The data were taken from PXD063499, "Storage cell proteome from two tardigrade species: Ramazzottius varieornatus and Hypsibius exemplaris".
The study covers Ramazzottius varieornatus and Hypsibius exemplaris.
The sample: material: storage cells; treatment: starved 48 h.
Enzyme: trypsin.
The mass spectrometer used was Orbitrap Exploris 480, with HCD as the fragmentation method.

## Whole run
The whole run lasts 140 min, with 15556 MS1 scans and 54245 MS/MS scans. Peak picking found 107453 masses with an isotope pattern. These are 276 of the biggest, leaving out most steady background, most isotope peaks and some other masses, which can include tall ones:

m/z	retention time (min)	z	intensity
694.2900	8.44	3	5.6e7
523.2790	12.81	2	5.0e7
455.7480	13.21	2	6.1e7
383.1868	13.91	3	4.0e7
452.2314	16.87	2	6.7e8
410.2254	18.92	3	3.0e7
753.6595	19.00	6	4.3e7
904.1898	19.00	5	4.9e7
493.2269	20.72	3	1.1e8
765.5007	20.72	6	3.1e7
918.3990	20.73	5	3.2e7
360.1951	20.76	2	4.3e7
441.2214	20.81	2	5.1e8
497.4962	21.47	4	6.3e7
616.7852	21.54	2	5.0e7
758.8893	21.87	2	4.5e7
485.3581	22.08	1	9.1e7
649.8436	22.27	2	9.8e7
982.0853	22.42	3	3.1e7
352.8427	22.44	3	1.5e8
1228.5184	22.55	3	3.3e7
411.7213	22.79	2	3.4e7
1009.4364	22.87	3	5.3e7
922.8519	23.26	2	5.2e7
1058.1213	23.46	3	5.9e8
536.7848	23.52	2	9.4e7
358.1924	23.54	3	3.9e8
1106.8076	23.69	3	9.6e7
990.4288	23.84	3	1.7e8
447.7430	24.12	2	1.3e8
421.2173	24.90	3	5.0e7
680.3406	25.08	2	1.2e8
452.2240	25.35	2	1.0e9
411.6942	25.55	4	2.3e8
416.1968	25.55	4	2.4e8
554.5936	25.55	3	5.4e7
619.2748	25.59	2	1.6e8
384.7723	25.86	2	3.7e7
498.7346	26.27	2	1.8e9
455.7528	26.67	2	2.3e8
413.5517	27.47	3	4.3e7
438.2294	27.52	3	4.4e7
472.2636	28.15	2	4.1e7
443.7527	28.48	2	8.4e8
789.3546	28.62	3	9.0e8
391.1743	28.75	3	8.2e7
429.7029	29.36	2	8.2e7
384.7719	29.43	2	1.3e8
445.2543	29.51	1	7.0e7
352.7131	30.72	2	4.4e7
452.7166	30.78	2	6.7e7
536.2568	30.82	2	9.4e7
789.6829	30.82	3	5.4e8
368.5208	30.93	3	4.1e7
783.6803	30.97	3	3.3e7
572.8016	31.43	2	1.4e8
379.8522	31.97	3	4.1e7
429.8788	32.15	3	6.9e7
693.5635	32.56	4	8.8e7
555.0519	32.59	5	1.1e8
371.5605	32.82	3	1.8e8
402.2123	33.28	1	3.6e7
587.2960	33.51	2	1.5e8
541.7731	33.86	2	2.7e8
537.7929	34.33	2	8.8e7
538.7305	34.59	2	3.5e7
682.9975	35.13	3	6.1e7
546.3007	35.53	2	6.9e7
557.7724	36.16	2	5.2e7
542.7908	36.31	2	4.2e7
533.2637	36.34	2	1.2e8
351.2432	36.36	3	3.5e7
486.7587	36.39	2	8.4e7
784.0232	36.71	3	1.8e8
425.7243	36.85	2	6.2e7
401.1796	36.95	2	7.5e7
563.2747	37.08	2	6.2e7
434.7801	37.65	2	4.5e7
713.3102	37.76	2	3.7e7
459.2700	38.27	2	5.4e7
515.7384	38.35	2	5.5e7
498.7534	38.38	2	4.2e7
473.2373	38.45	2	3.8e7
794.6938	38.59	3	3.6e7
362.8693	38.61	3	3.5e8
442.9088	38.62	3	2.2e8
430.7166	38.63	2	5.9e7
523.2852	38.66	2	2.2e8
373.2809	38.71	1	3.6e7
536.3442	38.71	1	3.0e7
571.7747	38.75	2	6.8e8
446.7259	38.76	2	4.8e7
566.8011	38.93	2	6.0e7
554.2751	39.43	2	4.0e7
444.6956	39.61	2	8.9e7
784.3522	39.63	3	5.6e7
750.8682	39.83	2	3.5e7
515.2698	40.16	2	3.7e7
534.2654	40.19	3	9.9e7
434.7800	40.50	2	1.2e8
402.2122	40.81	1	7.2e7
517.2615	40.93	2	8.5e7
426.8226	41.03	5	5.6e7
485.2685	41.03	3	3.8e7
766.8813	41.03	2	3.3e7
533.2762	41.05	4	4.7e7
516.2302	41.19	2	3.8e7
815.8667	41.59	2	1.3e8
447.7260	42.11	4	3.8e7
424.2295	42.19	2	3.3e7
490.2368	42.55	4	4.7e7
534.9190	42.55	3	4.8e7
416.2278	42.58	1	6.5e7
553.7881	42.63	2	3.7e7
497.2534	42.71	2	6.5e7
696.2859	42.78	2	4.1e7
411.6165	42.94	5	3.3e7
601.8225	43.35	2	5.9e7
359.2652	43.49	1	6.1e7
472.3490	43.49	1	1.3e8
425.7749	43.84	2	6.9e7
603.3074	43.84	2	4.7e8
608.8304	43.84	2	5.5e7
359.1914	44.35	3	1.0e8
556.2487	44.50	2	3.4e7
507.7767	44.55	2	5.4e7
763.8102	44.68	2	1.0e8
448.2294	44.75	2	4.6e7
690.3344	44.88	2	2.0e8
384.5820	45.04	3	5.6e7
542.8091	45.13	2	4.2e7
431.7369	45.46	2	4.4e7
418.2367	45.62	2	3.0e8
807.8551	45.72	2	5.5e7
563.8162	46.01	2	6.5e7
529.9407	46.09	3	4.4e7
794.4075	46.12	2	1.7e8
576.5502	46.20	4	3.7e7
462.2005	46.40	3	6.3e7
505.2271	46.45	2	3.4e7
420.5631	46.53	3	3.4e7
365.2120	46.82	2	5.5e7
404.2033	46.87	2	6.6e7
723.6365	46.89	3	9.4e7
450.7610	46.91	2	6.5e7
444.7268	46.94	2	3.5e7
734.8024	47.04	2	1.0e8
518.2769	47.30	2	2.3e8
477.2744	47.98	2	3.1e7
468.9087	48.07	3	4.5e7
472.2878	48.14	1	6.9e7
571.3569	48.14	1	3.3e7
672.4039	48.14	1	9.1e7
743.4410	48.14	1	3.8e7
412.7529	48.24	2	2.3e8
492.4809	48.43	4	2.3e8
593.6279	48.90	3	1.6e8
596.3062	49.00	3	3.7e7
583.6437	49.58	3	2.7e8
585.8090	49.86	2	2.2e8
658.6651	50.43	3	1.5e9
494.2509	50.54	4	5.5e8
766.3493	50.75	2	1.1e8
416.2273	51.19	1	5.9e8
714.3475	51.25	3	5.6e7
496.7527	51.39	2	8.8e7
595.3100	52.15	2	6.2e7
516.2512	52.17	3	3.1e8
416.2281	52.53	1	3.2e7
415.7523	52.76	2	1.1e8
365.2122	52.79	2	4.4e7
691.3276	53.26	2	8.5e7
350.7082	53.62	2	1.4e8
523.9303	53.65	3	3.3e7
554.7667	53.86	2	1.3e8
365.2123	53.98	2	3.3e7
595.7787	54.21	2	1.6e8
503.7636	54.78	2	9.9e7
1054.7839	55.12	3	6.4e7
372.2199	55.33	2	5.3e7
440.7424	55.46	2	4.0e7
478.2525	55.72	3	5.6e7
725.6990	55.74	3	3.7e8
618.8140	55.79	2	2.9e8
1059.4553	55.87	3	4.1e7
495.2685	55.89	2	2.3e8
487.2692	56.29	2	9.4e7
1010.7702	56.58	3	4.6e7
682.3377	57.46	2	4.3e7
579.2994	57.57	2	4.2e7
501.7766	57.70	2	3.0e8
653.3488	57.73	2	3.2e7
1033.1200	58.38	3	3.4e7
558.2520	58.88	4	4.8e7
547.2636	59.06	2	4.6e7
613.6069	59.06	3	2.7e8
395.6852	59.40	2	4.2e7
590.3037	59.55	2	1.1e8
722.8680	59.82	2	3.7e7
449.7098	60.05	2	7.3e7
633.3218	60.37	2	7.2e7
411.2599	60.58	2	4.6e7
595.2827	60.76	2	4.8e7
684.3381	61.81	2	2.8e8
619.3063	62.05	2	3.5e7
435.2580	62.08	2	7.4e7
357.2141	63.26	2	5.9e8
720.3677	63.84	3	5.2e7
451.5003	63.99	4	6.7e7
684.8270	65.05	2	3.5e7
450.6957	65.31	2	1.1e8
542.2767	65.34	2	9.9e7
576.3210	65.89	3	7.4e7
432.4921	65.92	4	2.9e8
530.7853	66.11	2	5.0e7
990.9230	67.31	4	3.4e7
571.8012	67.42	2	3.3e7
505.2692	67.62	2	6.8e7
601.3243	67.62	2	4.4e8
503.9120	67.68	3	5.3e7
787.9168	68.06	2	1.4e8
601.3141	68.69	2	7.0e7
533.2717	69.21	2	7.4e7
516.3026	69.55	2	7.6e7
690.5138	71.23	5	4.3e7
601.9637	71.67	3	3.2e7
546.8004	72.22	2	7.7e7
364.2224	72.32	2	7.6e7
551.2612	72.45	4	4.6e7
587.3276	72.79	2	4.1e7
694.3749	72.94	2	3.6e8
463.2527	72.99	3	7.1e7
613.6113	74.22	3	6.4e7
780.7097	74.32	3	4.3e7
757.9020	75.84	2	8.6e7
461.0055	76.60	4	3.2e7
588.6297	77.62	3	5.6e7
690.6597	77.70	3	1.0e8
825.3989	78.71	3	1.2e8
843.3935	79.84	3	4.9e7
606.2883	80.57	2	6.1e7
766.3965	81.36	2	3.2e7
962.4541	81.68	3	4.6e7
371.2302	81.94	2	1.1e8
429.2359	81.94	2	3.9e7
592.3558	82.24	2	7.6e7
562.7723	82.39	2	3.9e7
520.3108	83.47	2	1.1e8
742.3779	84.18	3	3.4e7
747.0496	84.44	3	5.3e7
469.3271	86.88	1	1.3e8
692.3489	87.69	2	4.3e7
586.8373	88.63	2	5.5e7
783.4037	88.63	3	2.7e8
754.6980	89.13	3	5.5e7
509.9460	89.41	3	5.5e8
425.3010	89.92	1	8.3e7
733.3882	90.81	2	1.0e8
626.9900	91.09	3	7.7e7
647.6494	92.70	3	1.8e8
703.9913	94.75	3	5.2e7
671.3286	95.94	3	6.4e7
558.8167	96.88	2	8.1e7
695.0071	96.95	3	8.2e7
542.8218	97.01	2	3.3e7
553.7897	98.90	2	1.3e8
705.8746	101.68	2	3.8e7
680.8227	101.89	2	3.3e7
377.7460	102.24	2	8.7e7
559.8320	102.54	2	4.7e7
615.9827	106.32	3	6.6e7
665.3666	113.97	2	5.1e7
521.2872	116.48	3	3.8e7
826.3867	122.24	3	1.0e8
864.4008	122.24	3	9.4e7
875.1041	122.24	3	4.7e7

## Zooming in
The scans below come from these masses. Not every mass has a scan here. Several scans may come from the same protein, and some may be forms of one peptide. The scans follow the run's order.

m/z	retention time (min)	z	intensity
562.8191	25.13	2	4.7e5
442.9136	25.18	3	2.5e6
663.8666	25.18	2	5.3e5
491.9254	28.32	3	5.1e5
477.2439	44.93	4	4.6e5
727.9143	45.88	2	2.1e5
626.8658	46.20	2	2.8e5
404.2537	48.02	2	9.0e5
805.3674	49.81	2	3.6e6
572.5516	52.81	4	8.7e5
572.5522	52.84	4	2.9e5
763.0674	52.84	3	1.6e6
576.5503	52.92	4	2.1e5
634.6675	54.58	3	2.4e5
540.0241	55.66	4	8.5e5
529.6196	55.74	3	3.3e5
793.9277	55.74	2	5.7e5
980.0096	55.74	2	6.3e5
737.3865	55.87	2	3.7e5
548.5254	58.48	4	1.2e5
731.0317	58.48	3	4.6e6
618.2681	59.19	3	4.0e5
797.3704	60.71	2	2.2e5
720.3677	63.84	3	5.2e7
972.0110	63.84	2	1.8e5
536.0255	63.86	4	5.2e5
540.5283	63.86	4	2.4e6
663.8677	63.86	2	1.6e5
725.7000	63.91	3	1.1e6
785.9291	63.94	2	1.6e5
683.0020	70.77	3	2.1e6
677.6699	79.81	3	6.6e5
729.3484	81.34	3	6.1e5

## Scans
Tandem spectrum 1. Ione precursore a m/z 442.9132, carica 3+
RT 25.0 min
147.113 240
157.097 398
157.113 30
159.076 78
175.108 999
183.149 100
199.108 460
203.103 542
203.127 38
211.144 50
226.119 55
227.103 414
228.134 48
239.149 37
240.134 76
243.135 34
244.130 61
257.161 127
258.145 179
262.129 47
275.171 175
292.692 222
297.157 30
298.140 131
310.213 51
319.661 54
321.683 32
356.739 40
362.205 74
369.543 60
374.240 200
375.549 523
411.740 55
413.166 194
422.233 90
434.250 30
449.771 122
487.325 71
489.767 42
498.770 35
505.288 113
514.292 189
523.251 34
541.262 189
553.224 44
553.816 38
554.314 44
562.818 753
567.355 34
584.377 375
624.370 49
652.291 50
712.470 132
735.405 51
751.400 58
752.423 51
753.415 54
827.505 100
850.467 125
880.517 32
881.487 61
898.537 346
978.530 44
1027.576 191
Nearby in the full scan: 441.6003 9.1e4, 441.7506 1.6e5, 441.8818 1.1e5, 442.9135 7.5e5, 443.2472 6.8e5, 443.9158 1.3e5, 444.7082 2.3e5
Identified fragments:
175.108  a2
562.818  y10(2+)
203.103  b2
375.549  y10(3+)
199.108  internal-TP
227.103  internal-PE
584.377  y5
898.537  y8
147.113  y1
292.692  y5(2+)
374.240  y3
413.166  internal-PEAD
1027.576  y9
514.292  y9(2+)
541.262  internal-PEADK
258.145  y2-17
275.171  y2
712.470  y6
298.140  internal-PEA
257.161  y2-18
449.771  y8(2+)
505.288  y9-18(2+)
183.149  internal-PI-28
827.505  y7
487.325  y4
244.130  internal-DK
310.213  internal-PIV
211.144  internal-PI
228.134  internal-VQ
554.314  y10-18(2+)+i
356.739  y6(2+)
553.816  y10-18(2+)
567.355  y5-17
880.517  y8-18
Assignment: TTPEADKPIVQK
Match confidence: 99%

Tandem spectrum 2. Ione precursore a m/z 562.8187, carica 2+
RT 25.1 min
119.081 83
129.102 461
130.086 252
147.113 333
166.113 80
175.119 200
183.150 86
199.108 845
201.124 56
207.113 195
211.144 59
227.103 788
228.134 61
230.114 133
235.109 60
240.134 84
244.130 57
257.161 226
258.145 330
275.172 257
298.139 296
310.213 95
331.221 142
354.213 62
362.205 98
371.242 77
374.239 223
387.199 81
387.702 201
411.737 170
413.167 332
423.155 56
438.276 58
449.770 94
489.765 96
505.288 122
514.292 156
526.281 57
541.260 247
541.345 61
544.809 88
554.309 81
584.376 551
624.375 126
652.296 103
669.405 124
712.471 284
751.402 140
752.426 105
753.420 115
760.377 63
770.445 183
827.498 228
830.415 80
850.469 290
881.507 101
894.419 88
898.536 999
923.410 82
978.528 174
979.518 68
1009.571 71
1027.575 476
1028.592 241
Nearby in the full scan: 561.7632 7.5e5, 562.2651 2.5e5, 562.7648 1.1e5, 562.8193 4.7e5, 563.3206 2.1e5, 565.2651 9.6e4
Relative to scan 1, the neutral mass is about 202.09 Da lighter. Shared peaks include that scan's y3, y5, y6, y7, y8, y8(2+), y9 and y9(2+).
Identified fragments:
898.536  y8
199.108  a2
227.103  b2
584.376  y5
1027.575  y9
129.102  y1-18
147.113  y1
413.167  b4
258.145  y2-17
298.139  b3
850.469  b8
712.471  y6
275.172  y2
130.086  y1-17
541.260  b5
827.498  y7
257.161  y2-18
374.239  y3
978.528  b9
514.292  y9(2+)
751.402  b7
505.288  y9-18(2+)
881.507  y8-17
489.765  b9(2+)
310.213  internal-PIV
449.770  y8(2+)
183.150  internal-PI-28
554.309  parent-17(2+)
1009.571  y9-18
228.134  internal-VQ
211.144  internal-PI
244.130  internal-DK
Assignment: PEADKPIVQK
Match confidence: 99%

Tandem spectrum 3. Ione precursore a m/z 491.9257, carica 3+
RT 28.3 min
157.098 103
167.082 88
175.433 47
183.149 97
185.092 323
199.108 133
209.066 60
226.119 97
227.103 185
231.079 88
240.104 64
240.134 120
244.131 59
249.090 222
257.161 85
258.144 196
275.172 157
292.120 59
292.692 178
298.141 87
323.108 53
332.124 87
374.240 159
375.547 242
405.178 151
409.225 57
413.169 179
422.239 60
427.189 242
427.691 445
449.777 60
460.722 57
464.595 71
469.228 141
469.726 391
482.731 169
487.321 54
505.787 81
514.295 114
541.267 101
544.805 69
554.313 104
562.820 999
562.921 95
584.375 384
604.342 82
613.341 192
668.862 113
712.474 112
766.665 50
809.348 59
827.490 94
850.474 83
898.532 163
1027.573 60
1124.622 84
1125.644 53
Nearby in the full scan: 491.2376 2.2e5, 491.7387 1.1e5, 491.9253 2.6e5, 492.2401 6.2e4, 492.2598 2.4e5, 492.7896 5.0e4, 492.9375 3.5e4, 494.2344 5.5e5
Against scan 1, this peptide measures about 147.04 Da heavier. Recurring here: scan 1's y6, y7, y8, y8(2+), y9, y9(2+), y10(2+) and y10(3+).
Identified fragments:
562.820  y10(2+)
584.375  y5
185.092  b2-64
375.547  y10(3+)
249.090  b2
258.144  y2-17
613.341  y11(2+)
227.103  internal-PE
413.169  internal-PEAD
292.692  y5(2+)
898.532  y8
374.240  y3
275.172  y2
199.108  internal-TP
514.295  y9(2+)
712.474  y6
554.313  y10-17(2+)
827.490  y7
231.079  b2-18
298.141  internal-PEA
332.124  b3-18
257.161  y2-18
1124.622  y10
604.342  y11-18(2+)
505.787  y9-17(2+)
449.777  y8(2+)
1027.573  y9
244.131  internal-DK
487.321  y4
Assignment: M[Oxidation]TTPEADKPIVQK
Match confidence: 99%

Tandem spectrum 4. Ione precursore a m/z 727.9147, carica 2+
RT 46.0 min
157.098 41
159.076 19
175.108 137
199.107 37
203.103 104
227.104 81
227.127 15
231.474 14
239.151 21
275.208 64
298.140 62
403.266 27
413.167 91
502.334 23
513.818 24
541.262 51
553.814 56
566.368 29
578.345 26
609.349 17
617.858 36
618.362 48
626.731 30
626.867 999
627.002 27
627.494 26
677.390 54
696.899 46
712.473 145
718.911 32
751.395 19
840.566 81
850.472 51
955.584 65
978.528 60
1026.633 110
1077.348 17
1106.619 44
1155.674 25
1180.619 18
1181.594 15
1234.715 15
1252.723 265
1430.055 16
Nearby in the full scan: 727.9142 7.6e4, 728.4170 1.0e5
Against scan 1, this peptide measures about 128.10 Da heavier. The peaks in common include scan 1's b2. Moved by the same mass: that scan's y1 to 275.208 (y2 here), y2 to 403.266 (y3 here), y3 to 502.334 (y4 here), y5 to 712.473 (y6 here), y6 to 840.566 (y7 here).
Identified fragments:
626.867  y11(2+)
1252.723  y11
712.473  y6
175.108  a2
1026.633  y9
203.103  b2
413.167  internal-PEAD
840.566  y7
227.104  internal-PE
955.584  y8
275.208  y2
298.140  internal-PEA
677.390  y12(2+)
541.262  internal-PEADK
618.362  y11-18(2+)+i
199.107  internal-TP
617.858  y11-18(2+)
718.911  parent-18(2+)
566.368  internal-PIVQK
403.266  y3
578.345  y10(2+)
1155.674  y10
513.818  y9(2+)
502.334  y4
1180.619  b11
1234.715  y11-18
Assignment: TTPEADKPIVQKK
Match confidence: 99%

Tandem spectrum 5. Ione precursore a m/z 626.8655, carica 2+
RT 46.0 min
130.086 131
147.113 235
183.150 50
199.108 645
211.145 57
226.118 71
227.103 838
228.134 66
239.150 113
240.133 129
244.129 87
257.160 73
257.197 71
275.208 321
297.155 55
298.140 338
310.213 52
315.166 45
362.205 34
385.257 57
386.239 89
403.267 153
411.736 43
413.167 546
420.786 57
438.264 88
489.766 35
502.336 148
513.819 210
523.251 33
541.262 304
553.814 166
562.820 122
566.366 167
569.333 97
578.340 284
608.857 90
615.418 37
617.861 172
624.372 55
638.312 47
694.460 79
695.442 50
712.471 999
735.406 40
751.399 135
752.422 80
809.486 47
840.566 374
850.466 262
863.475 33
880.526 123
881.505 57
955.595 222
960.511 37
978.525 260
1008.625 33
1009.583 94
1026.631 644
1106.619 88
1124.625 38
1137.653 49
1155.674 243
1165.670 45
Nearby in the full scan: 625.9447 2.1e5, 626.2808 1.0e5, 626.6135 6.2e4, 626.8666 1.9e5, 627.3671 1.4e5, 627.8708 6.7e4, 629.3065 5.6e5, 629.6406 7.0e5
Relative to scan 2, the neutral mass is about 128.09 Da heavier. Shared peaks include scan 2's b3, b4, b5, b7, b8, b9, b9(2+) and y1. Shifted by that mass: scan 2's y2 to 403.267 (y3 here), y3 to 502.336 (y4 here), y5 to 712.471 (y6 here), y6 to 840.566 (y7 here), y7 to 955.595 (y8 here).
Identified fragments:
712.471  y6
227.103  b2
199.108  a2
1026.631  y9
413.167  b4
840.566  y7
298.140  b3
275.208  y2
541.262  b5
578.340  y10(2+)
850.466  b8
978.525  b9
1155.674  y10
147.113  y1
955.595  y8
513.819  y9(2+)
617.861  parent-18(2+)
566.366  internal-PIVQK
553.814  b10(2+)
403.267  y3
502.336  y4
751.399  b7
130.086  y1-17
569.333  y10-18(2+)
386.239  y3-17
1106.619  b10
244.129  internal-DK
257.160  internal-QK
257.197  y2-18
228.134  internal-VQ
420.786  y7(2+)
211.145  internal-PI
385.257  y3-18
310.213  internal-PIV
183.150  internal-PI-28
695.442  y6-17
1137.653  y10-18
638.312  b6
315.166  internal-ADK
615.418  y5
960.511  b9-18
489.766  b9(2+)
1008.625  y9-18
523.251  b5-18
Assignment: PEADKPIVQKK
Match confidence: 99%

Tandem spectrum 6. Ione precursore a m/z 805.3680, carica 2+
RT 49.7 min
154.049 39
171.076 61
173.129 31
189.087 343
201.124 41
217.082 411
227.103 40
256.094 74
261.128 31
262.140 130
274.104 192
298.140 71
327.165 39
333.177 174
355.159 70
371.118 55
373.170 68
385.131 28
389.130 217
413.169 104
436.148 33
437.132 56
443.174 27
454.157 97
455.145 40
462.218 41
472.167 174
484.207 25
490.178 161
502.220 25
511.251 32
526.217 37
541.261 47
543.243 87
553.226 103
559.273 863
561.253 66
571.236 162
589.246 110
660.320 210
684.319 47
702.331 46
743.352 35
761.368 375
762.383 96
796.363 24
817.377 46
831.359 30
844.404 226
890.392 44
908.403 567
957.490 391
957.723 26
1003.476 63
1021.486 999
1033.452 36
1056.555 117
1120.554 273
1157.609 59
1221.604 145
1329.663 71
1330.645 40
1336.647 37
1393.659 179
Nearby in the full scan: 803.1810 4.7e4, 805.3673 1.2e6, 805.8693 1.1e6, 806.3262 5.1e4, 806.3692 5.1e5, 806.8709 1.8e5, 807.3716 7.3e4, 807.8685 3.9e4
Identified fragments:
1021.486  y9
559.273  y5
908.403  y8
217.082  b2
957.490  y9-64
761.368  y7
189.087  a2
1120.554  y10
844.404  y8-64
389.130  b4
660.320  y6
274.104  b3
1393.659  y13
472.167  b5-18
333.177  y3
571.236  b6-18
490.178  b5
1221.604  y11
262.140  y2
1056.555  y10-64
589.246  b6
413.169  internal-PEAD
256.094  b3-18
298.140  internal-PEA
1329.663  y13-64
373.170  internal-GDTV
561.253  a6
1003.476  y9-18
1157.609  y11-64
371.118  b4-18
684.319  b7-18
541.261  y5-18
702.331  b7
890.392  y8-18
201.124  internal-TV
462.218  y4
227.103  internal-PE
1033.452  b10-18
743.352  y7-18
511.251  y9(2+)
173.129  internal-TV-28
261.128  internal-LM[Oxidation]
831.359  b8-18
796.363  parent-18(2+)
Assignment: SEGDTVLM[Oxidation]TTPEADK
Match confidence: 99%

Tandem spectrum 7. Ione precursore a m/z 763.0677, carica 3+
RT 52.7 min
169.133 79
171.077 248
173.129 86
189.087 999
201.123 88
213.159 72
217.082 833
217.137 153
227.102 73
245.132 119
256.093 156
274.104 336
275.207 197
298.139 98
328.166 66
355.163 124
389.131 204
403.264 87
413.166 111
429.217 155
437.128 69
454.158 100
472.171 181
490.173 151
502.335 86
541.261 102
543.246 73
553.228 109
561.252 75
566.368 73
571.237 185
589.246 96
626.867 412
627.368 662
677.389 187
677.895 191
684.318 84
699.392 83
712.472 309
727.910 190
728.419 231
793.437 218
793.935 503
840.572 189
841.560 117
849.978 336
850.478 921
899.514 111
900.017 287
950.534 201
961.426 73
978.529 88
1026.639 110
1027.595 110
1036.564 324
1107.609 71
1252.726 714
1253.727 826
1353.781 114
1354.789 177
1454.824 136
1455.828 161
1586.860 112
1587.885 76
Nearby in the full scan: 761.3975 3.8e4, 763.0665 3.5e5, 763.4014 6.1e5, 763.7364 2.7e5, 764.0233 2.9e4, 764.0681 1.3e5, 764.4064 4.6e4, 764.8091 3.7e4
Compared with scan 4, this peptide measures about 832.37 Da heavier. Shared peaks include scan 4's y3, y4, y6, y7, y9, y11, y11(2+) and y12(2+).
Identified fragments:
189.087  a2
217.082  b2
1253.727  y11+i
1252.726  y11
626.867  y11(2+)
849.978  y15(2+)
274.104  b3
712.472  y6
793.437  y14(2+)
389.131  b4
275.207  y2
677.895  y12(2+)+i
727.910  y13(2+)
840.572  y7
677.389  y12(2+)
571.237  b6-18
472.171  b5-18
1354.789  y12+i
1455.828  y13+i
256.093  b3-18
217.137  internal-LM-28
490.173  b5
1454.824  y13
245.132  internal-LM
1353.781  y12
899.514  y16(2+)
413.166  internal-PEAD
1026.639  y9
541.261  internal-PEADK
298.139  internal-PEA
589.246  b6
201.123  internal-TV
403.264  y3
502.335  y4
173.129  internal-TV-28
684.318  b7-18
561.252  a6
566.368  internal-PIVQK
227.102  internal-PE
213.159  internal-VL
Assignment: SEGDTVLMTTPEADKPIVQKK
Match confidence: 99%

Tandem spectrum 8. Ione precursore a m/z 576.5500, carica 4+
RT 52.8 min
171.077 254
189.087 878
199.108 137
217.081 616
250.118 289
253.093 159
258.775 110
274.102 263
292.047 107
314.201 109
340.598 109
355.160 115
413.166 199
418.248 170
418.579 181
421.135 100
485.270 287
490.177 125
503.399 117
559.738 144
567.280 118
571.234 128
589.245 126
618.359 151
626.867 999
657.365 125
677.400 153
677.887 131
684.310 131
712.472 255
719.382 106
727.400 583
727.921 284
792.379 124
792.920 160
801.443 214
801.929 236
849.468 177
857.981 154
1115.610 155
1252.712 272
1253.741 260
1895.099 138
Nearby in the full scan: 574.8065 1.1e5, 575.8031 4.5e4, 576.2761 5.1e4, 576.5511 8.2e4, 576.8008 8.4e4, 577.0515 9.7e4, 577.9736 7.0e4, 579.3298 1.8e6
Compared with scan 7, this peptide measures about 15.99 Da heavier. Recurring here: scan 7's b3, b5, b6, y6, y11, y11(2+), y12(2+) and y13(2+). Shifted by that mass, divided by the ion's charge: that scan's y14(2+) to 801.443, y15(2+) to 857.981.
Identified fragments:
626.867  y11(2+)
189.087  a2
217.081  b2
727.921  y13(2+)
1252.712  y11
274.102  b3
712.472  y6
801.443  y14(2+)
413.166  internal-PEAD
418.579  y11(3+)+i
849.468  y15-17(2+)
418.248  y11(3+)
792.920  y14-17(2+)
857.981  y15(2+)
677.400  y12(2+)
618.359  y11-17(2+)
199.108  internal-TP
684.310  b7-18
571.234  b6-18
589.245  b6
490.177  b5
Assignment: SEGDTVLM[Oxidation]TTPEADKPIVQKK
Match confidence: 90%

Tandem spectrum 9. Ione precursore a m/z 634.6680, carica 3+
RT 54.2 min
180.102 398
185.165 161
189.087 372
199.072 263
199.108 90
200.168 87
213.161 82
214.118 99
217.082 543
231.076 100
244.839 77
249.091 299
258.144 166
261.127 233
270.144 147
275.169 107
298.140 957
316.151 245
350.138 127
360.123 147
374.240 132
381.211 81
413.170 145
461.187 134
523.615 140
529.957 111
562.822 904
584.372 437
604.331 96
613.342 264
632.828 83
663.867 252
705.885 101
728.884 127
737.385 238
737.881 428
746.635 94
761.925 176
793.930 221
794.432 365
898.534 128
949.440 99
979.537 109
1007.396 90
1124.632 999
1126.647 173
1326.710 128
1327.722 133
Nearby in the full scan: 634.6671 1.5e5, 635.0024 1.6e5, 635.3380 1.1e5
Against scan 3, the neutral mass is about 428.23 Da heavier. The peaks in common include scan 3's y2, y3, y5, y8, y10, y10(2+) and y11(2+).
Identified fragments:
1124.632  y10
298.140  b3-18
562.822  y10(2+)
217.082  b2
584.372  y5
189.087  a2
794.432  y14(2+)+i
249.091  internal-M[Oxidation]T
613.342  y11(2+)
199.072  b2-18
663.867  y12(2+)
316.151  b3
737.385  y13(2+)
261.127  internal-LM[Oxidation]
793.930  y14(2+)
761.925  y14-64(2+)
258.144  y2-17
185.165  internal-VL-28
413.170  internal-PEAD
1327.722  y12+i
374.240  y3
898.534  y8
1326.710  y12
350.138  internal-M[Oxidation]TT
275.169  y2
604.331  y11-18(2+)
199.108  internal-TP
213.161  internal-VL
Assignment: DTVLM[Oxidation]TTPEADKPIVQK
Match confidence: 99%

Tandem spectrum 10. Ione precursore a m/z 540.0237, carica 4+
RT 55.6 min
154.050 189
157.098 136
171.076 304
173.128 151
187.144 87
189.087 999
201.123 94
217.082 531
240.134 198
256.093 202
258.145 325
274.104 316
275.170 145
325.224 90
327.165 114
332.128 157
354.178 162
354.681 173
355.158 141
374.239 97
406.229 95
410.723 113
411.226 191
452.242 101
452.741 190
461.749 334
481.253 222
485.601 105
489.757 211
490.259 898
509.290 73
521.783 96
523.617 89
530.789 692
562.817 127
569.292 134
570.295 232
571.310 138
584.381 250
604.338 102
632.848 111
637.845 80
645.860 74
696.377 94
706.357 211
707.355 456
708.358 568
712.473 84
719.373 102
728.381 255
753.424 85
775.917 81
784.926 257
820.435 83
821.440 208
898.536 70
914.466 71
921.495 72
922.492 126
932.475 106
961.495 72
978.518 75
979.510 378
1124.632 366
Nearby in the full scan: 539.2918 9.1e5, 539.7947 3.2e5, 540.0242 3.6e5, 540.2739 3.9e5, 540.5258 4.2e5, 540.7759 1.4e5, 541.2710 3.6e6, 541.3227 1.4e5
Against scan 8, the neutral mass is about 146.11 Da lighter. Recurring here: scan 8's b2 and b3. Shifted by that mass, divided by the ion's charge: that scan's y12(2+) to 604.338 (y11(2+) here), y14(2+) to 728.381 (y13(2+) here), y15(2+) to 784.926 (y14(2+) here).
Identified fragments:
189.087  a2
217.082  b2
1124.632  y10
258.145  y2-17
274.104  b3
784.926  y14(2+)
728.381  y13(2+)
584.381  y5
256.093  b3-18
332.128  internal-M[Oxidation]TT[Dehydrated]
275.170  y2
562.817  y10(2+)
719.373  y13-18(2+)
604.338  y11(2+)
374.239  y3
696.377  y13-64(2+)
523.617  y14(3+)
712.473  y6
775.917  y14-18(2+)
645.860  y12-18(2+)
898.536  y8
Assignment: SEGDTVLM[Oxidation]TT[Dehydrated]PEADKPIVQK
Match confidence: 85%
Close rivals: SEGDTVLM[Oxidation]T[Dehydrated]TPEADKPIVQK 5%
Too few site-determining ions to place the modification firmly.

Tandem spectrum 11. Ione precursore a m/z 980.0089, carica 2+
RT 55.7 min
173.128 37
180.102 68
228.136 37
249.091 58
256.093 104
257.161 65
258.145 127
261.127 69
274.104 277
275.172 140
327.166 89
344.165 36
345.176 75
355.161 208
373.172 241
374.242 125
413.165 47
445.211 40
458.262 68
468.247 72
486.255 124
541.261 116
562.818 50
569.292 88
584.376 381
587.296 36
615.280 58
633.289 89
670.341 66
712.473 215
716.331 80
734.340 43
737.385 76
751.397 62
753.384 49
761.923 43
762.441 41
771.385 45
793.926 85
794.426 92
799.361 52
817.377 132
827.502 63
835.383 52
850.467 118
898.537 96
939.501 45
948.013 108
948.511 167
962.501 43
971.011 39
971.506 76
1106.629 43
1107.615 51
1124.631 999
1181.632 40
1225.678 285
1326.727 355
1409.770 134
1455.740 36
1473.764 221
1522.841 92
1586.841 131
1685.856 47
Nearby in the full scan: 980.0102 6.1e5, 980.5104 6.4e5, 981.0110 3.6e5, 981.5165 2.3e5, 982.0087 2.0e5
Compared with scan 9, this peptide measures about 57.02 Da heavier. The peaks in common include that scan's y3, y5, y8, y10, y10(2+), y12, y13(2+) and y14(2+). Moved by the same mass: scan 9's b2 to 274.104 (b3 here), b3 to 373.172 (b4 here).
Identified fragments:
1124.631  y10
584.376  y5
1326.727  y12
1225.678  y11
274.104  b3
373.172  b4
1473.764  y13
712.473  y6
355.161  b4-18
948.511  parent-64(2+)+i
275.172  y2
1409.770  y13-64
817.377  b8-18
1586.841  y14
258.145  y2-17
374.242  y3
486.255  b5
541.261  internal-PEADK
948.013  parent-64(2+)
256.093  b3-18
898.537  y8
1522.841  y14-64
794.426  y14(2+)+i
633.289  b6
569.292  b6-64
793.926  y14(2+)
716.331  b7-18
971.506  parent-18(2+)+i
737.385  y13(2+)
345.176  a4
468.247  b5-18
261.127  internal-LM[Oxidation]
458.262  a5
670.341  b7-64
257.161  y2-18
827.502  y7
615.280  b6-18
249.091  internal-M[Oxidation]T
835.383  b8
562.818  y10(2+)
413.165  internal-PEAD
771.385  b8-64
1106.629  y10-18
761.923  y14-64(2+)
734.340  b7
971.011  parent-18(2+)
228.136  internal-VQ
1455.740  y13-18
Assignment: GDTVLM[Oxidation]TTPEADKPIVQK
Match confidence: 99%

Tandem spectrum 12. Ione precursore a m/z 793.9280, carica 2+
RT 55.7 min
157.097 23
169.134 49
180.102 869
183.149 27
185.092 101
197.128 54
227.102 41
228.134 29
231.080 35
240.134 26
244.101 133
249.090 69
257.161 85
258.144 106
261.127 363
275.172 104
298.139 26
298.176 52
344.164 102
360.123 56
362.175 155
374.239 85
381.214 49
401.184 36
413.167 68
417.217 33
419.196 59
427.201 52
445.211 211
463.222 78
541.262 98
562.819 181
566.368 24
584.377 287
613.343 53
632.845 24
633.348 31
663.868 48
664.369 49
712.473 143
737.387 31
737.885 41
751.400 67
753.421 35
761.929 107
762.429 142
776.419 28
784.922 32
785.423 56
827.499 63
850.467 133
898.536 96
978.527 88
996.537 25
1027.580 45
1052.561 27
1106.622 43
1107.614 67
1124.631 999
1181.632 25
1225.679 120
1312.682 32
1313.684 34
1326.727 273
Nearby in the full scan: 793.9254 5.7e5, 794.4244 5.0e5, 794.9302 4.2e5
Against scan 3, this peptide measures about 113.09 Da heavier. The peaks in common include that scan's y5, y6, y7, y8, y9, y10, y10(2+) and y11(2+). Shifted by that mass: scan 3's b2 to 362.175 (b3 here).
Identified fragments:
1124.631  y10
261.127  b2
584.377  y5
1326.727  y12
445.211  b4-18
562.819  y10(2+)
362.175  b3
712.473  y6
762.429  parent-64(2+)+i
1225.679  y11
761.929  parent-64(2+)
258.144  y2-17
275.172  y2
344.164  b3-18
541.262  internal-PEADK
898.536  y8
257.161  y2-18
374.239  y3
463.222  b4
249.090  internal-M[Oxidation]T
413.167  internal-PEAD
1107.614  y10-17
827.499  y7
785.423  parent-18(2+)+i
197.128  b2-64
613.343  y11(2+)
298.176  b3-64
664.369  y12(2+)+i
663.868  y12(2+)
1027.580  y9
1106.622  y10-18
737.885  y13(2+)+i
227.102  internal-PE
231.080  internal-M[Oxidation]T-18
1313.684  b12+i
784.922  parent-18(2+)
1312.682  b12
737.387  y13(2+)
228.134  internal-VQ
298.139  internal-PEA
Assignment: LM[Oxidation]TTPEADKPIVQK
Match confidence: 99%

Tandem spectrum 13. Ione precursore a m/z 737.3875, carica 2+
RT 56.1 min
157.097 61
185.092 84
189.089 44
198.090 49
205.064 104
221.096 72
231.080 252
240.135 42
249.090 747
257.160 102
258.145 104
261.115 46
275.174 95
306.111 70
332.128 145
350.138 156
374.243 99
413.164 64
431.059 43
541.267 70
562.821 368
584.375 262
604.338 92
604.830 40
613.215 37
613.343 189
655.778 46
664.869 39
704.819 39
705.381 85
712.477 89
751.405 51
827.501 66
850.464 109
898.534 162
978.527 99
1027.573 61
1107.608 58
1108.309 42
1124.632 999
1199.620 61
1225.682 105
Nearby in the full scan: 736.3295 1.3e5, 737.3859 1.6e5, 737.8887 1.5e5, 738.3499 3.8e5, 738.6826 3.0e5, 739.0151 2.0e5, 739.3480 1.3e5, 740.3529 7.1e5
The same neutral mass as scan 3, at another charge, but 28 min later. The peaks in common include scan 3's y5, y6, y7, y8, y9, y10, y10(2+) and y11(2+).
Identified fragments:
1124.632  y10
249.090  b2
562.821  y10(2+)
584.375  y5
231.080  b2-18
613.343  y11(2+)
898.534  y8
350.138  b3
332.128  b3-18
1225.682  y11
258.145  y2-17
257.160  y2-18
374.243  y3
275.174  y2
604.338  y11-18(2+)
712.477  y6
185.092  b2-64
221.096  a2
541.267  internal-PEADK
827.501  y7
413.164  internal-PEAD
1199.620  b11
1027.573  y9
1107.608  y10-17
604.830  y11-17(2+)
Assignment: M[Oxidation]TTPEADKPIVQK
Match confidence: 99%

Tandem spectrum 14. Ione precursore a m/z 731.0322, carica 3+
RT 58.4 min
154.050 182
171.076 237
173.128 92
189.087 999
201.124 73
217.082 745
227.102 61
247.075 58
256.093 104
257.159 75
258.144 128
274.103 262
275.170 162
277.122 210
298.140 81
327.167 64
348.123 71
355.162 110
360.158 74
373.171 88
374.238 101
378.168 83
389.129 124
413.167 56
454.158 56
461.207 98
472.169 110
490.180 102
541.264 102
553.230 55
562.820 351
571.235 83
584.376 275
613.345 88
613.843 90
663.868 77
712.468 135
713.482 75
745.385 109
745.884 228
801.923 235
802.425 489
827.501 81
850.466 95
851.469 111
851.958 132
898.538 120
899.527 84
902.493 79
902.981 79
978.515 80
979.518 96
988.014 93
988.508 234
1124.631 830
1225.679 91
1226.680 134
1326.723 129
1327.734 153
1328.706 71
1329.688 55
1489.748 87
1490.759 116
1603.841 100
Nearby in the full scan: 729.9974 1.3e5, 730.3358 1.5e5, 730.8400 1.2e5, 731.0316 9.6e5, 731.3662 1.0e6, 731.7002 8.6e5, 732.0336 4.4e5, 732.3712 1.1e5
Compared with scan 7, this peptide measures about 96.11 Da lighter. The peaks in common include that scan's b2, b3, b4 and b5. Moved by the same mass, divided by the ion's charge: that scan's y14(2+) to 745.385 (y13(2+) here), y15(2+) to 801.923 (y14(2+) here), y16(2+) to 851.469 (y15(2+) here).
Identified fragments:
189.087  a2
1124.631  y10
217.082  b2
562.820  y10(2+)
584.376  y5
274.103  b3
801.923  y14(2+)
277.122  internal-LM[Dioxidation]
275.170  y2
1327.734  y12+i
712.468  y6
1226.680  y11+i
1326.723  y12
258.144  y2-17
389.129  b4
898.538  y8
1490.759  y13+i
851.469  y15(2+)
472.169  b5-18
745.385  y13(2+)
256.093  b3-18
490.180  b5
541.264  internal-PEADK
374.238  y3
988.014  y18(2+)
173.128  internal-TV-28
1225.679  y11
613.843  y11(2+)+i
373.171  internal-GDTV
613.345  y11(2+)
1489.748  y13
571.235  b6-18
378.168  internal-LM[Dioxidation]T
298.140  internal-PEA
827.501  y7
663.868  y12(2+)
257.159  y2-18
360.158  internal-LM[Dioxidation]T-18
201.124  internal-TV
227.102  internal-PE
413.167  internal-PEAD
Assignment: SEGDTVLM[Dioxidation]TTPEADKPIVQK
Match confidence: 90%

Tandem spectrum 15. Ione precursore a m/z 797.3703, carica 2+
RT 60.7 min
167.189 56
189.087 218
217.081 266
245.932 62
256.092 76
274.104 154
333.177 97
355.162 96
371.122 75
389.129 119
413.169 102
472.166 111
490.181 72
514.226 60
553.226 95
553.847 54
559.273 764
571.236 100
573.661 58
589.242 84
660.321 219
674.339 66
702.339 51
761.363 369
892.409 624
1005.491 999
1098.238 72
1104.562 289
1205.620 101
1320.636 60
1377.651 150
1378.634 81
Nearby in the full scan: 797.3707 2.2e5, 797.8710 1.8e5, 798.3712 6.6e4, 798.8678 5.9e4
Against scan 6, this peptide measures about 16.00 Da lighter. The peaks in common include scan 6's b4, b5, b6, b7, y3, y5, y6 and y7. Moved by the same mass: scan 6's y8 to 892.409, y9 to 1005.491, y10 to 1104.562, y11 to 1205.620, y13 to 1377.651.
Identified fragments:
1005.491  y9
559.273  y5
892.409  y8
761.363  y7
1104.562  y10
217.081  b2
660.321  y6
189.087  a2
274.104  b3
1377.651  y13
389.129  b4
472.166  b5-18
413.169  internal-PEAD
1205.620  y11
571.236  b6-18
333.177  y3
589.242  b6
256.092  b3-18
371.122  b4-18
490.181  b5
674.339  a7
1320.636  y12
702.339  b7
Assignment: SEGDTVLMTTPEADK
Match confidence: 99%

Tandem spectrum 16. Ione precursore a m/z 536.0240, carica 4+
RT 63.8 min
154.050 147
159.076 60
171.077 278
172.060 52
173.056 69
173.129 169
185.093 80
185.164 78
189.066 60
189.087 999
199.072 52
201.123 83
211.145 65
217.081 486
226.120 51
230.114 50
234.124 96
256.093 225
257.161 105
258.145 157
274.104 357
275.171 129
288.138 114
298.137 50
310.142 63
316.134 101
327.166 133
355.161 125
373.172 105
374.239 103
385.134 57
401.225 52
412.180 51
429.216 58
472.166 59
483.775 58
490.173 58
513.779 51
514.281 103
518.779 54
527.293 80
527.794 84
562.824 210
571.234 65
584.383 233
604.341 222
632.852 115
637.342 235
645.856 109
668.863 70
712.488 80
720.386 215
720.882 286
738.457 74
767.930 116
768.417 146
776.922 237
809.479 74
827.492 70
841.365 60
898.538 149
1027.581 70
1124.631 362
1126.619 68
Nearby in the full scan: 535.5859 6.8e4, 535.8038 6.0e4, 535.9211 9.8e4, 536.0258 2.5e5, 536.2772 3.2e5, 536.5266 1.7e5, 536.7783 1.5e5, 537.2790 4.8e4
Against scan 10, this peptide measures about 16.00 Da lighter. The peaks in common include scan 10's b3, y2, y3, y5, y8, y10, y10(2+) and y11(2+). Shifted by that mass, divided by the ion's charge: that scan's y13(2+) to 720.386, y14(2+) to 776.922.
Identified fragments:
189.087  a2
217.081  b2
1124.631  y10
274.104  b3
720.882  y13(2+)+i
776.922  y14(2+)
584.383  y5
256.093  b3-18
604.341  y11(2+)
720.386  y13(2+)
562.824  y10(2+)
173.129  internal-TV-28
258.145  y2-17
898.538  y8
768.417  y14-17(2+)
275.171  y2
767.930  y14-18(2+)
645.856  y12-18(2+)
257.161  y2-18
373.172  internal-GDTV
374.239  y3
316.134  internal-MTT[Dehydrated]
201.123  internal-TV
185.093  internal-TT[Dehydrated]
809.479  y7-18
1027.581  y9
827.492  y7
173.056  internal-GD
211.145  internal-PI
571.234  b6-18
310.142  internal-T[Dehydrated]PE
472.166  b5-18
490.173  b5
429.216  internal-LMTT[Dehydrated]
199.072  b2-18
298.137  internal-PEA
Assignment: SEGDTVLMTT[Dehydrated]PEADKPIVQK
Match confidence: 85%
Close rivals: SEGDTVLMT[Dehydrated]TPEADKPIVQK 5%
Too few site-determining ions to place the modification firmly.

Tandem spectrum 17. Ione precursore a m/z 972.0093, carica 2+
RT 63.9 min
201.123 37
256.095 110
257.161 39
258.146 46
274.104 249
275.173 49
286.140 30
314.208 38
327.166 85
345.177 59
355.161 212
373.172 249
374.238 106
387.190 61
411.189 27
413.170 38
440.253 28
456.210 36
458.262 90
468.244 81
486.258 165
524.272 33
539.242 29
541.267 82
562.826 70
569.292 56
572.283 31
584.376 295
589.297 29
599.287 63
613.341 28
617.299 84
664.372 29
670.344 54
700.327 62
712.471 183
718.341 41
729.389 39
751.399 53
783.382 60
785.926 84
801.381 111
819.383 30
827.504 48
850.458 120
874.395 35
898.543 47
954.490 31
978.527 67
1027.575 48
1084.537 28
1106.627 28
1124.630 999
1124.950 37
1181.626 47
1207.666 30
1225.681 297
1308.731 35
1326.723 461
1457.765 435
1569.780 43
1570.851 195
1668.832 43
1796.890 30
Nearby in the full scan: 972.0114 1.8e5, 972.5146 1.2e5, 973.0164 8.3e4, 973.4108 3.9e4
Compared with scan 11, the neutral mass is about 16.00 Da lighter. Shared peaks include that scan's y5, y6, y7, y8, y10, y10(2+), y11 and y12. Shifted by that mass, divided by the ion's charge: that scan's b6 to 617.299, b7 to 718.341, b8 to 819.383, y13 to 1457.765, y13(2+) to 729.389.
Identified fragments:
1124.630  y10
1326.723  y12
1457.765  y13
1225.681  y11
584.376  y5
373.172  b4
274.104  b3
355.161  b4-18
1570.851  y14
712.471  y6
486.258  b5
801.381  b8-18
256.095  b3-18
374.238  y3
458.262  a5
617.299  b6
785.926  y14(2+)
468.244  b5-18
562.826  y10(2+)
599.287  b6-18
700.327  b7-18
345.177  a4
275.173  y2
1027.575  y9
827.504  y7
898.543  y8
258.146  y2-17
1569.780  b15
1668.832  b16
718.341  b7
729.389  y13(2+)
257.161  y2-18
314.208  internal-TVL
201.123  internal-TV
1308.731  y12-18
1207.666  y11-18
819.383  b8
1796.890  b17
589.297  a6
613.341  y11(2+)
1106.627  y10-18
Assignment: GDTVLMTTPEADKPIVQK
Match confidence: 99%

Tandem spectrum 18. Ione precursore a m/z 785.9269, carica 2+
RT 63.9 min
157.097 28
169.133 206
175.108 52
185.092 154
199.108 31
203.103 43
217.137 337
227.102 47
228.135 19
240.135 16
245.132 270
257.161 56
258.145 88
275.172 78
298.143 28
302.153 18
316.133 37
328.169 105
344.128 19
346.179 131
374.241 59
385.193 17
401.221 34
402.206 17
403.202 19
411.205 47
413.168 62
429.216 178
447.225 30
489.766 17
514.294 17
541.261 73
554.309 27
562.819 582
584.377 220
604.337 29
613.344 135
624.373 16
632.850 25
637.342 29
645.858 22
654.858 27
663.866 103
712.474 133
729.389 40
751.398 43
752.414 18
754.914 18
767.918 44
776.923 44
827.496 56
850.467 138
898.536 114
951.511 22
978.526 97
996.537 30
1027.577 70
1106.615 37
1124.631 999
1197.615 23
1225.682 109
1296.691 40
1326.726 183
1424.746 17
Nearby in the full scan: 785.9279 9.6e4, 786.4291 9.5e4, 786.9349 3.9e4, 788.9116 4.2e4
Compared with scan 12, this peptide measures about 16.00 Da lighter. Shared peaks include that scan's y8, y9, y10, y10(2+), y11, y11(2+), y12 and y12(2+). Moved by the same mass, divided by the ion's charge: that scan's b2 to 245.132, b3 to 346.179, b4 to 447.225, b12 to 1296.691, y13(2+) to 729.389.
Identified fragments:
1124.631  y10
562.819  y10(2+)
217.137  a2
245.132  b2
584.377  y5
1326.726  y12
429.216  b4-18
185.092  internal-TT-18
613.344  y11(2+)
712.474  y6
346.179  b3
898.536  y8
1225.682  y11
328.169  b3-18
663.866  y12(2+)
258.145  y2-17
275.172  y2
541.261  internal-PEADK
1027.577  y9
413.168  internal-PEAD
374.241  y3
257.161  y2-18
827.496  y7
175.108  internal-TT-28
227.102  internal-PE
776.923  parent-18(2+)
203.103  internal-TT
729.389  y13(2+)
1296.691  b12
1106.615  y10-18
199.108  internal-TP
447.225  b4
604.337  y11-18(2+)
654.858  y12-18(2+)
554.309  y10-17(2+)
1197.615  b11
228.135  internal-VQ
514.294  y9(2+)
1424.746  b13
Assignment: LMTTPEADKPIVQK
Match confidence: 99%

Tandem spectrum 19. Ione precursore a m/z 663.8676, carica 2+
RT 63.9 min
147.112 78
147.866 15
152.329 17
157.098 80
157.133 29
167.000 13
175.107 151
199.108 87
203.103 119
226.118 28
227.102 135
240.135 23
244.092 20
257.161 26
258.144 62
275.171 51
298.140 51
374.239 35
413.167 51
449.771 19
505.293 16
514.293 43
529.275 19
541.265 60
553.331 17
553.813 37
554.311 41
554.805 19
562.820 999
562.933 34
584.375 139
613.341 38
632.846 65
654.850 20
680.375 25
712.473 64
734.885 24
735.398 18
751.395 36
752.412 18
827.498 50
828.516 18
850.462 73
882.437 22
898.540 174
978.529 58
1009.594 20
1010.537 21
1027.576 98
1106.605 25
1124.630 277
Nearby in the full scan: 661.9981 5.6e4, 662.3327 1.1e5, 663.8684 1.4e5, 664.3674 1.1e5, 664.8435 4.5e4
Same neutral mass as scan 1, in a different charge state, but 39 min later. The peaks in common include that scan's y5, y6, y7, y8, y8(2+), y9, y9(2+) and y10(2+).
Identified fragments:
562.820  y10(2+)
1124.630  y10
898.540  y8
175.107  a2
584.375  y5
227.102  internal-PE
203.103  b2
1027.576  y9
199.108  internal-TP
147.112  y1
712.473  y6
258.144  y2-17
541.265  internal-PEADK
413.167  internal-PEAD
275.171  y2
298.140  internal-PEA
827.498  y7
514.293  y9(2+)
554.311  y10-17(2+)
613.341  y11(2+)
553.813  y10-18(2+)
374.239  y3
257.161  y2-18
449.771  y8(2+)
Assignment: TTPEADKPIVQK
Match confidence: 99%

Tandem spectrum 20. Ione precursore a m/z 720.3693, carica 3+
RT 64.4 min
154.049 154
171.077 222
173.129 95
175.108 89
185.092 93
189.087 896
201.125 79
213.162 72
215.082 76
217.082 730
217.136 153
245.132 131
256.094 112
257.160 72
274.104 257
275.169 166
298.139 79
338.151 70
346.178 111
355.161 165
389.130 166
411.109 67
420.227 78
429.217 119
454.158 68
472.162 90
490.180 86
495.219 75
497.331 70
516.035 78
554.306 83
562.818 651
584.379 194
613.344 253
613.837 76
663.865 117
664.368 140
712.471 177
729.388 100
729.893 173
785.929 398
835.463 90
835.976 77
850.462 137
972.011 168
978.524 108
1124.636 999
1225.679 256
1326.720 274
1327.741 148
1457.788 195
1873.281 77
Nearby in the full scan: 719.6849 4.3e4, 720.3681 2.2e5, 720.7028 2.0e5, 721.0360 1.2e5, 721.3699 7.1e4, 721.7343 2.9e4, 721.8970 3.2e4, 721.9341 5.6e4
Against scan 16, this peptide measures about 18.02 Da heavier. Shared peaks include scan 16's b2, b3, b5, y2, y5, y10 and y10(2+). Moved by the same mass, divided by the ion's charge: that scan's y11(2+) to 613.344, y13(2+) to 729.388, y14(2+) to 785.929.
Identified fragments:
1124.636  y10
189.087  a2
217.082  b2
562.818  y10(2+)
785.929  y14(2+)
1326.720  y12
274.104  b3
1225.679  y11
613.344  y11(2+)
584.379  y5
712.471  y6
729.893  y13(2+)+i
972.011  y18(2+)
275.169  y2
389.130  b4
217.136  internal-LM-28
664.368  y12(2+)+i
245.132  internal-LM
663.865  y12(2+)
256.094  b3-18
346.178  internal-LMT
729.388  y13(2+)
173.129  internal-TV-28
835.463  y15(2+)
472.162  b5-18
490.180  b5
554.306  y10-17(2+)
201.125  internal-TV
298.139  internal-PEA
257.160  y2-18
213.162  internal-VL
Assignment: SEGDTVLMTTPEADKPIVQK
Match confidence: 99%

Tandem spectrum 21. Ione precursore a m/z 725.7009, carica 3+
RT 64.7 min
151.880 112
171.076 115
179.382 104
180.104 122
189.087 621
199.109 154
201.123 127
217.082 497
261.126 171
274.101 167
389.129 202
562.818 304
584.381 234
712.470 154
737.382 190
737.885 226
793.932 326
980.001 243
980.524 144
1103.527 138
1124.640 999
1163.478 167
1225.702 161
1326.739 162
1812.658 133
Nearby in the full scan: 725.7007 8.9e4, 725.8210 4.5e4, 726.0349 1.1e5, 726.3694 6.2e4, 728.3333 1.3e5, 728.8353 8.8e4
Compared with scan 20, the neutral mass is about 15.99 Da heavier. Recurring here: scan 20's b3, b4, y5, y6, y10, y10(2+), y11 and y12. Moved by the same mass, divided by the ion's charge: scan 20's y13(2+) to 737.382, y14(2+) to 793.932, y18(2+) to 980.001.
Identified fragments:
1124.640  y10
189.087  a2
217.082  b2
793.932  y14(2+)
562.818  y10(2+)
980.001  y18(2+)
584.381  y5
737.885  y13(2+)+i
389.129  b4
737.382  y13(2+)
261.126  internal-LM[Oxidation]
274.101  b3
1326.739  y12
1225.702  y11
199.109  internal-TP
712.470  y6
201.123  internal-TV
Assignment: SEGDTVLM[Oxidation]TTPEADKPIVQK
Match confidence: 99%

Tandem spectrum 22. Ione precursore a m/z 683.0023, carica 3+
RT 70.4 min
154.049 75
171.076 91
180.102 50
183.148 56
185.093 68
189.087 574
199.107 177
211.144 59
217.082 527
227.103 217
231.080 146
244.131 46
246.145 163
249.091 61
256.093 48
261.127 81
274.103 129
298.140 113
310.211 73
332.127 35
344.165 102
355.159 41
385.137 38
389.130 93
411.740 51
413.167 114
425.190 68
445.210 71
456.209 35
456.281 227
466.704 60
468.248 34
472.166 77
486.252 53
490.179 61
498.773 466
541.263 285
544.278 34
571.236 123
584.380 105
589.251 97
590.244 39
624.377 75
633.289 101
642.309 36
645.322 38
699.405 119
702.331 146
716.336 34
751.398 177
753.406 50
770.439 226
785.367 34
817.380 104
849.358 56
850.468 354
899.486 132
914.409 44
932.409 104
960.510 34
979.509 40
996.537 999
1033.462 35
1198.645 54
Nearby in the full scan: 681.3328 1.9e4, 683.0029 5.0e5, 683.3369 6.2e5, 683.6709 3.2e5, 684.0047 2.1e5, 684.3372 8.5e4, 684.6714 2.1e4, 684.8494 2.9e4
Against scan 21, the neutral mass is about 128.10 Da lighter. Shared peaks include scan 21's b2, b3 and b4. Moved by the same mass, divided by the ion's charge: that scan's y5 to 456.281 (y4 here), y6 to 584.380 (y5 here), y10 to 996.537 (y9 here), y10(2+) to 498.773 (y9(2+) here), y12 to 1198.645 (y11 here).
Identified fragments:
996.537  y9
189.087  a2
217.082  b2
498.773  y9(2+)
541.263  internal-PEADK
456.281  y4
770.439  y7
227.103  internal-PE
199.107  internal-TP
246.145  y2
702.331  b7
231.080  internal-M[Oxidation]T-18
899.486  y8
274.103  b3
571.236  b6-18
699.405  y6
413.167  internal-PEAD
298.140  internal-PEA
584.380  y5
932.409  b9-18
589.251  b6
389.130  b4
261.127  internal-LM[Oxidation]
472.166  b5-18
310.211  internal-PIV
490.179  b5
249.091  internal-M[Oxidation]T
211.144  internal-PI
183.148  internal-PI-28
849.358  b8
1198.645  y11
753.406  y7-17
256.093  b3-18
244.131  internal-DK
979.509  y9-17
1033.462  b10-18
785.367  b8-64
Assignment: SEGDTVLM[Oxidation]TTPEADKPIVQ
Match confidence: 99%

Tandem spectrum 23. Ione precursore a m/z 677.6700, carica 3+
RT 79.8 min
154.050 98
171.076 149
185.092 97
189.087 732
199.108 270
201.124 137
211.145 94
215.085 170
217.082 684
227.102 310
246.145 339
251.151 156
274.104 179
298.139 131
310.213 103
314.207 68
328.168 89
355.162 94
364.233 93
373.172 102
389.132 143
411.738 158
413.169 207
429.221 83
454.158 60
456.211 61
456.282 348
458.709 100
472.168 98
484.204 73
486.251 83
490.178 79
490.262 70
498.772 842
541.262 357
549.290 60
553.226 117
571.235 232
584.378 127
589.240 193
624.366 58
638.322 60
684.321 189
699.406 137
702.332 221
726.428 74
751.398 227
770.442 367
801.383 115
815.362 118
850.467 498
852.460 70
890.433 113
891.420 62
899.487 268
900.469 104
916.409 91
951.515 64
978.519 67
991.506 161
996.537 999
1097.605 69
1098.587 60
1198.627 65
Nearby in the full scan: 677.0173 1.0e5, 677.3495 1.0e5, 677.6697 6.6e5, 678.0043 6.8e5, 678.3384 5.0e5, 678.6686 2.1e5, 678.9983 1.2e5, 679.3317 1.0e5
Against scan 22, this peptide measures about 16.00 Da lighter. Shared peaks include that scan's y4, y5, y6, y7, y8, y9, y9(2+) and y11.
Identified fragments:
996.537  y9
498.772  y9(2+)
189.087  a2
217.082  b2
770.442  y7
541.262  internal-PEADK
456.282  y4
246.145  y2
227.102  internal-PE
199.108  internal-TP
899.487  y8
571.235  b6-18
702.332  b7
413.169  internal-PEAD
589.240  b6
684.321  b7-18
274.104  b3
389.132  b4
699.406  y6
201.124  internal-TV
298.139  internal-PEA
584.378  y5
815.362  b8-18
310.213  internal-PIV
373.172  internal-GDTV
472.168  b5-18
211.145  internal-PI
916.409  b9-18
490.178  b5
490.262  y9-17(2+)
314.207  internal-TVL
978.519  y9-18
1198.627  y11
549.290  y10(2+)
Assignment: SEGDTVLMTTPEADKPIVQ
Match confidence: 99%

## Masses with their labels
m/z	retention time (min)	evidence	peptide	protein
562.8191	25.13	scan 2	PEADKPIVQK	Vitellogenin (A0A1D1UL42)
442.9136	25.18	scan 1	TTPEADKPIVQK	Vitellogenin (A0A1D1UL42)
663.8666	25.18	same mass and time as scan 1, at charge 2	TTPEADKPIVQK	Vitellogenin (A0A1D1UL42)
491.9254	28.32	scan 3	M[Oxidation]TTPEADKPIVQK	Vitellogenin (A0A1D1UL42)
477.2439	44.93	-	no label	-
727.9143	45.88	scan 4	TTPEADKPIVQKK	Vitellogenin (A0A1D1UL42)
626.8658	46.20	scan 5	PEADKPIVQKK	Vitellogenin (A0A1D1UL42)
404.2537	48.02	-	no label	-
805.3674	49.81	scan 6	SEGDTVLM[Oxidation]TTPEADK	Vitellogenin (A0A1D1UL42)
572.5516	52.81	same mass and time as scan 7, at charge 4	SEGDTVLMTTPEADKPIVQKK	Vitellogenin (A0A1D1UL42)
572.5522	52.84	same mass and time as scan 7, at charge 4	SEGDTVLMTTPEADKPIVQKK	Vitellogenin (A0A1D1UL42)
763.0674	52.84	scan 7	SEGDTVLMTTPEADKPIVQKK	Vitellogenin (A0A1D1UL42)
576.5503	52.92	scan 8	SEGDTVLM[Oxidation]TTPEADKPIVQKK	Vitellogenin (A0A1D1UL42)
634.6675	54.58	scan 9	DTVLM[Oxidation]TTPEADKPIVQK	Vitellogenin (A0A1D1UL42)
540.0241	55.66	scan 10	SEGDTVLM[Oxidation]TT[Dehydrated]PEADKPIVQK (site uncertain)	Vitellogenin (A0A1D1UL42)
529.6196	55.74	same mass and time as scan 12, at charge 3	LM[Oxidation]TTPEADKPIVQK	Vitellogenin (A0A1D1UL42)
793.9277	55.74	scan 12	LM[Oxidation]TTPEADKPIVQK	Vitellogenin (A0A1D1UL42)
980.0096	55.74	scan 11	GDTVLM[Oxidation]TTPEADKPIVQK	Vitellogenin (A0A1D1UL42)
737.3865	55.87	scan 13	M[Oxidation]TTPEADKPIVQK	Vitellogenin (A0A1D1UL42)
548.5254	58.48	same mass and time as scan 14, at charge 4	SEGDTVLM[Dioxidation]TTPEADKPIVQK	Vitellogenin (A0A1D1UL42)
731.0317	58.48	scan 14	SEGDTVLM[Dioxidation]TTPEADKPIVQK	Vitellogenin (A0A1D1UL42)
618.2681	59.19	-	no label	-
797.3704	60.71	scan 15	SEGDTVLMTTPEADK	Vitellogenin (A0A1D1UL42)
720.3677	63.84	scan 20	SEGDTVLMTTPEADKPIVQK	Vitellogenin (A0A1D1UL42)
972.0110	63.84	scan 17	GDTVLMTTPEADKPIVQK	Vitellogenin (A0A1D1UL42)
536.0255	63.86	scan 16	SEGDTVLMTT[Dehydrated]PEADKPIVQK (site uncertain)	Vitellogenin (A0A1D1UL42)
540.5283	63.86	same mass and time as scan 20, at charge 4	SEGDTVLMTTPEADKPIVQK	Vitellogenin (A0A1D1UL42)
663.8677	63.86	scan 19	TTPEADKPIVQK	Vitellogenin (A0A1D1UL42)
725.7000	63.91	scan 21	SEGDTVLM[Oxidation]TTPEADKPIVQK	Vitellogenin (A0A1D1UL42)
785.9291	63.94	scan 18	LMTTPEADKPIVQK	Vitellogenin (A0A1D1UL42)
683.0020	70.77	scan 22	SEGDTVLM[Oxidation]TTPEADKPIVQ	Vitellogenin (A0A1D1UL42)
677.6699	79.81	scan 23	SEGDTVLMTTPEADKPIVQ	Vitellogenin (A0A1D1UL42)
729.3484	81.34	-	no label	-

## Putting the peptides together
- Scans 1, 2, 3, 4, 5, 6, 7, 8, 9, 10, 11, 12, 13, 14, 15, 16, 17, 18, 19, 20, 21, 22 and 23: 12 peptides of Vitellogenin (RvY_01073-1, A0A1D1UL42). These scans cover residues 390-410 of its 1785 residues.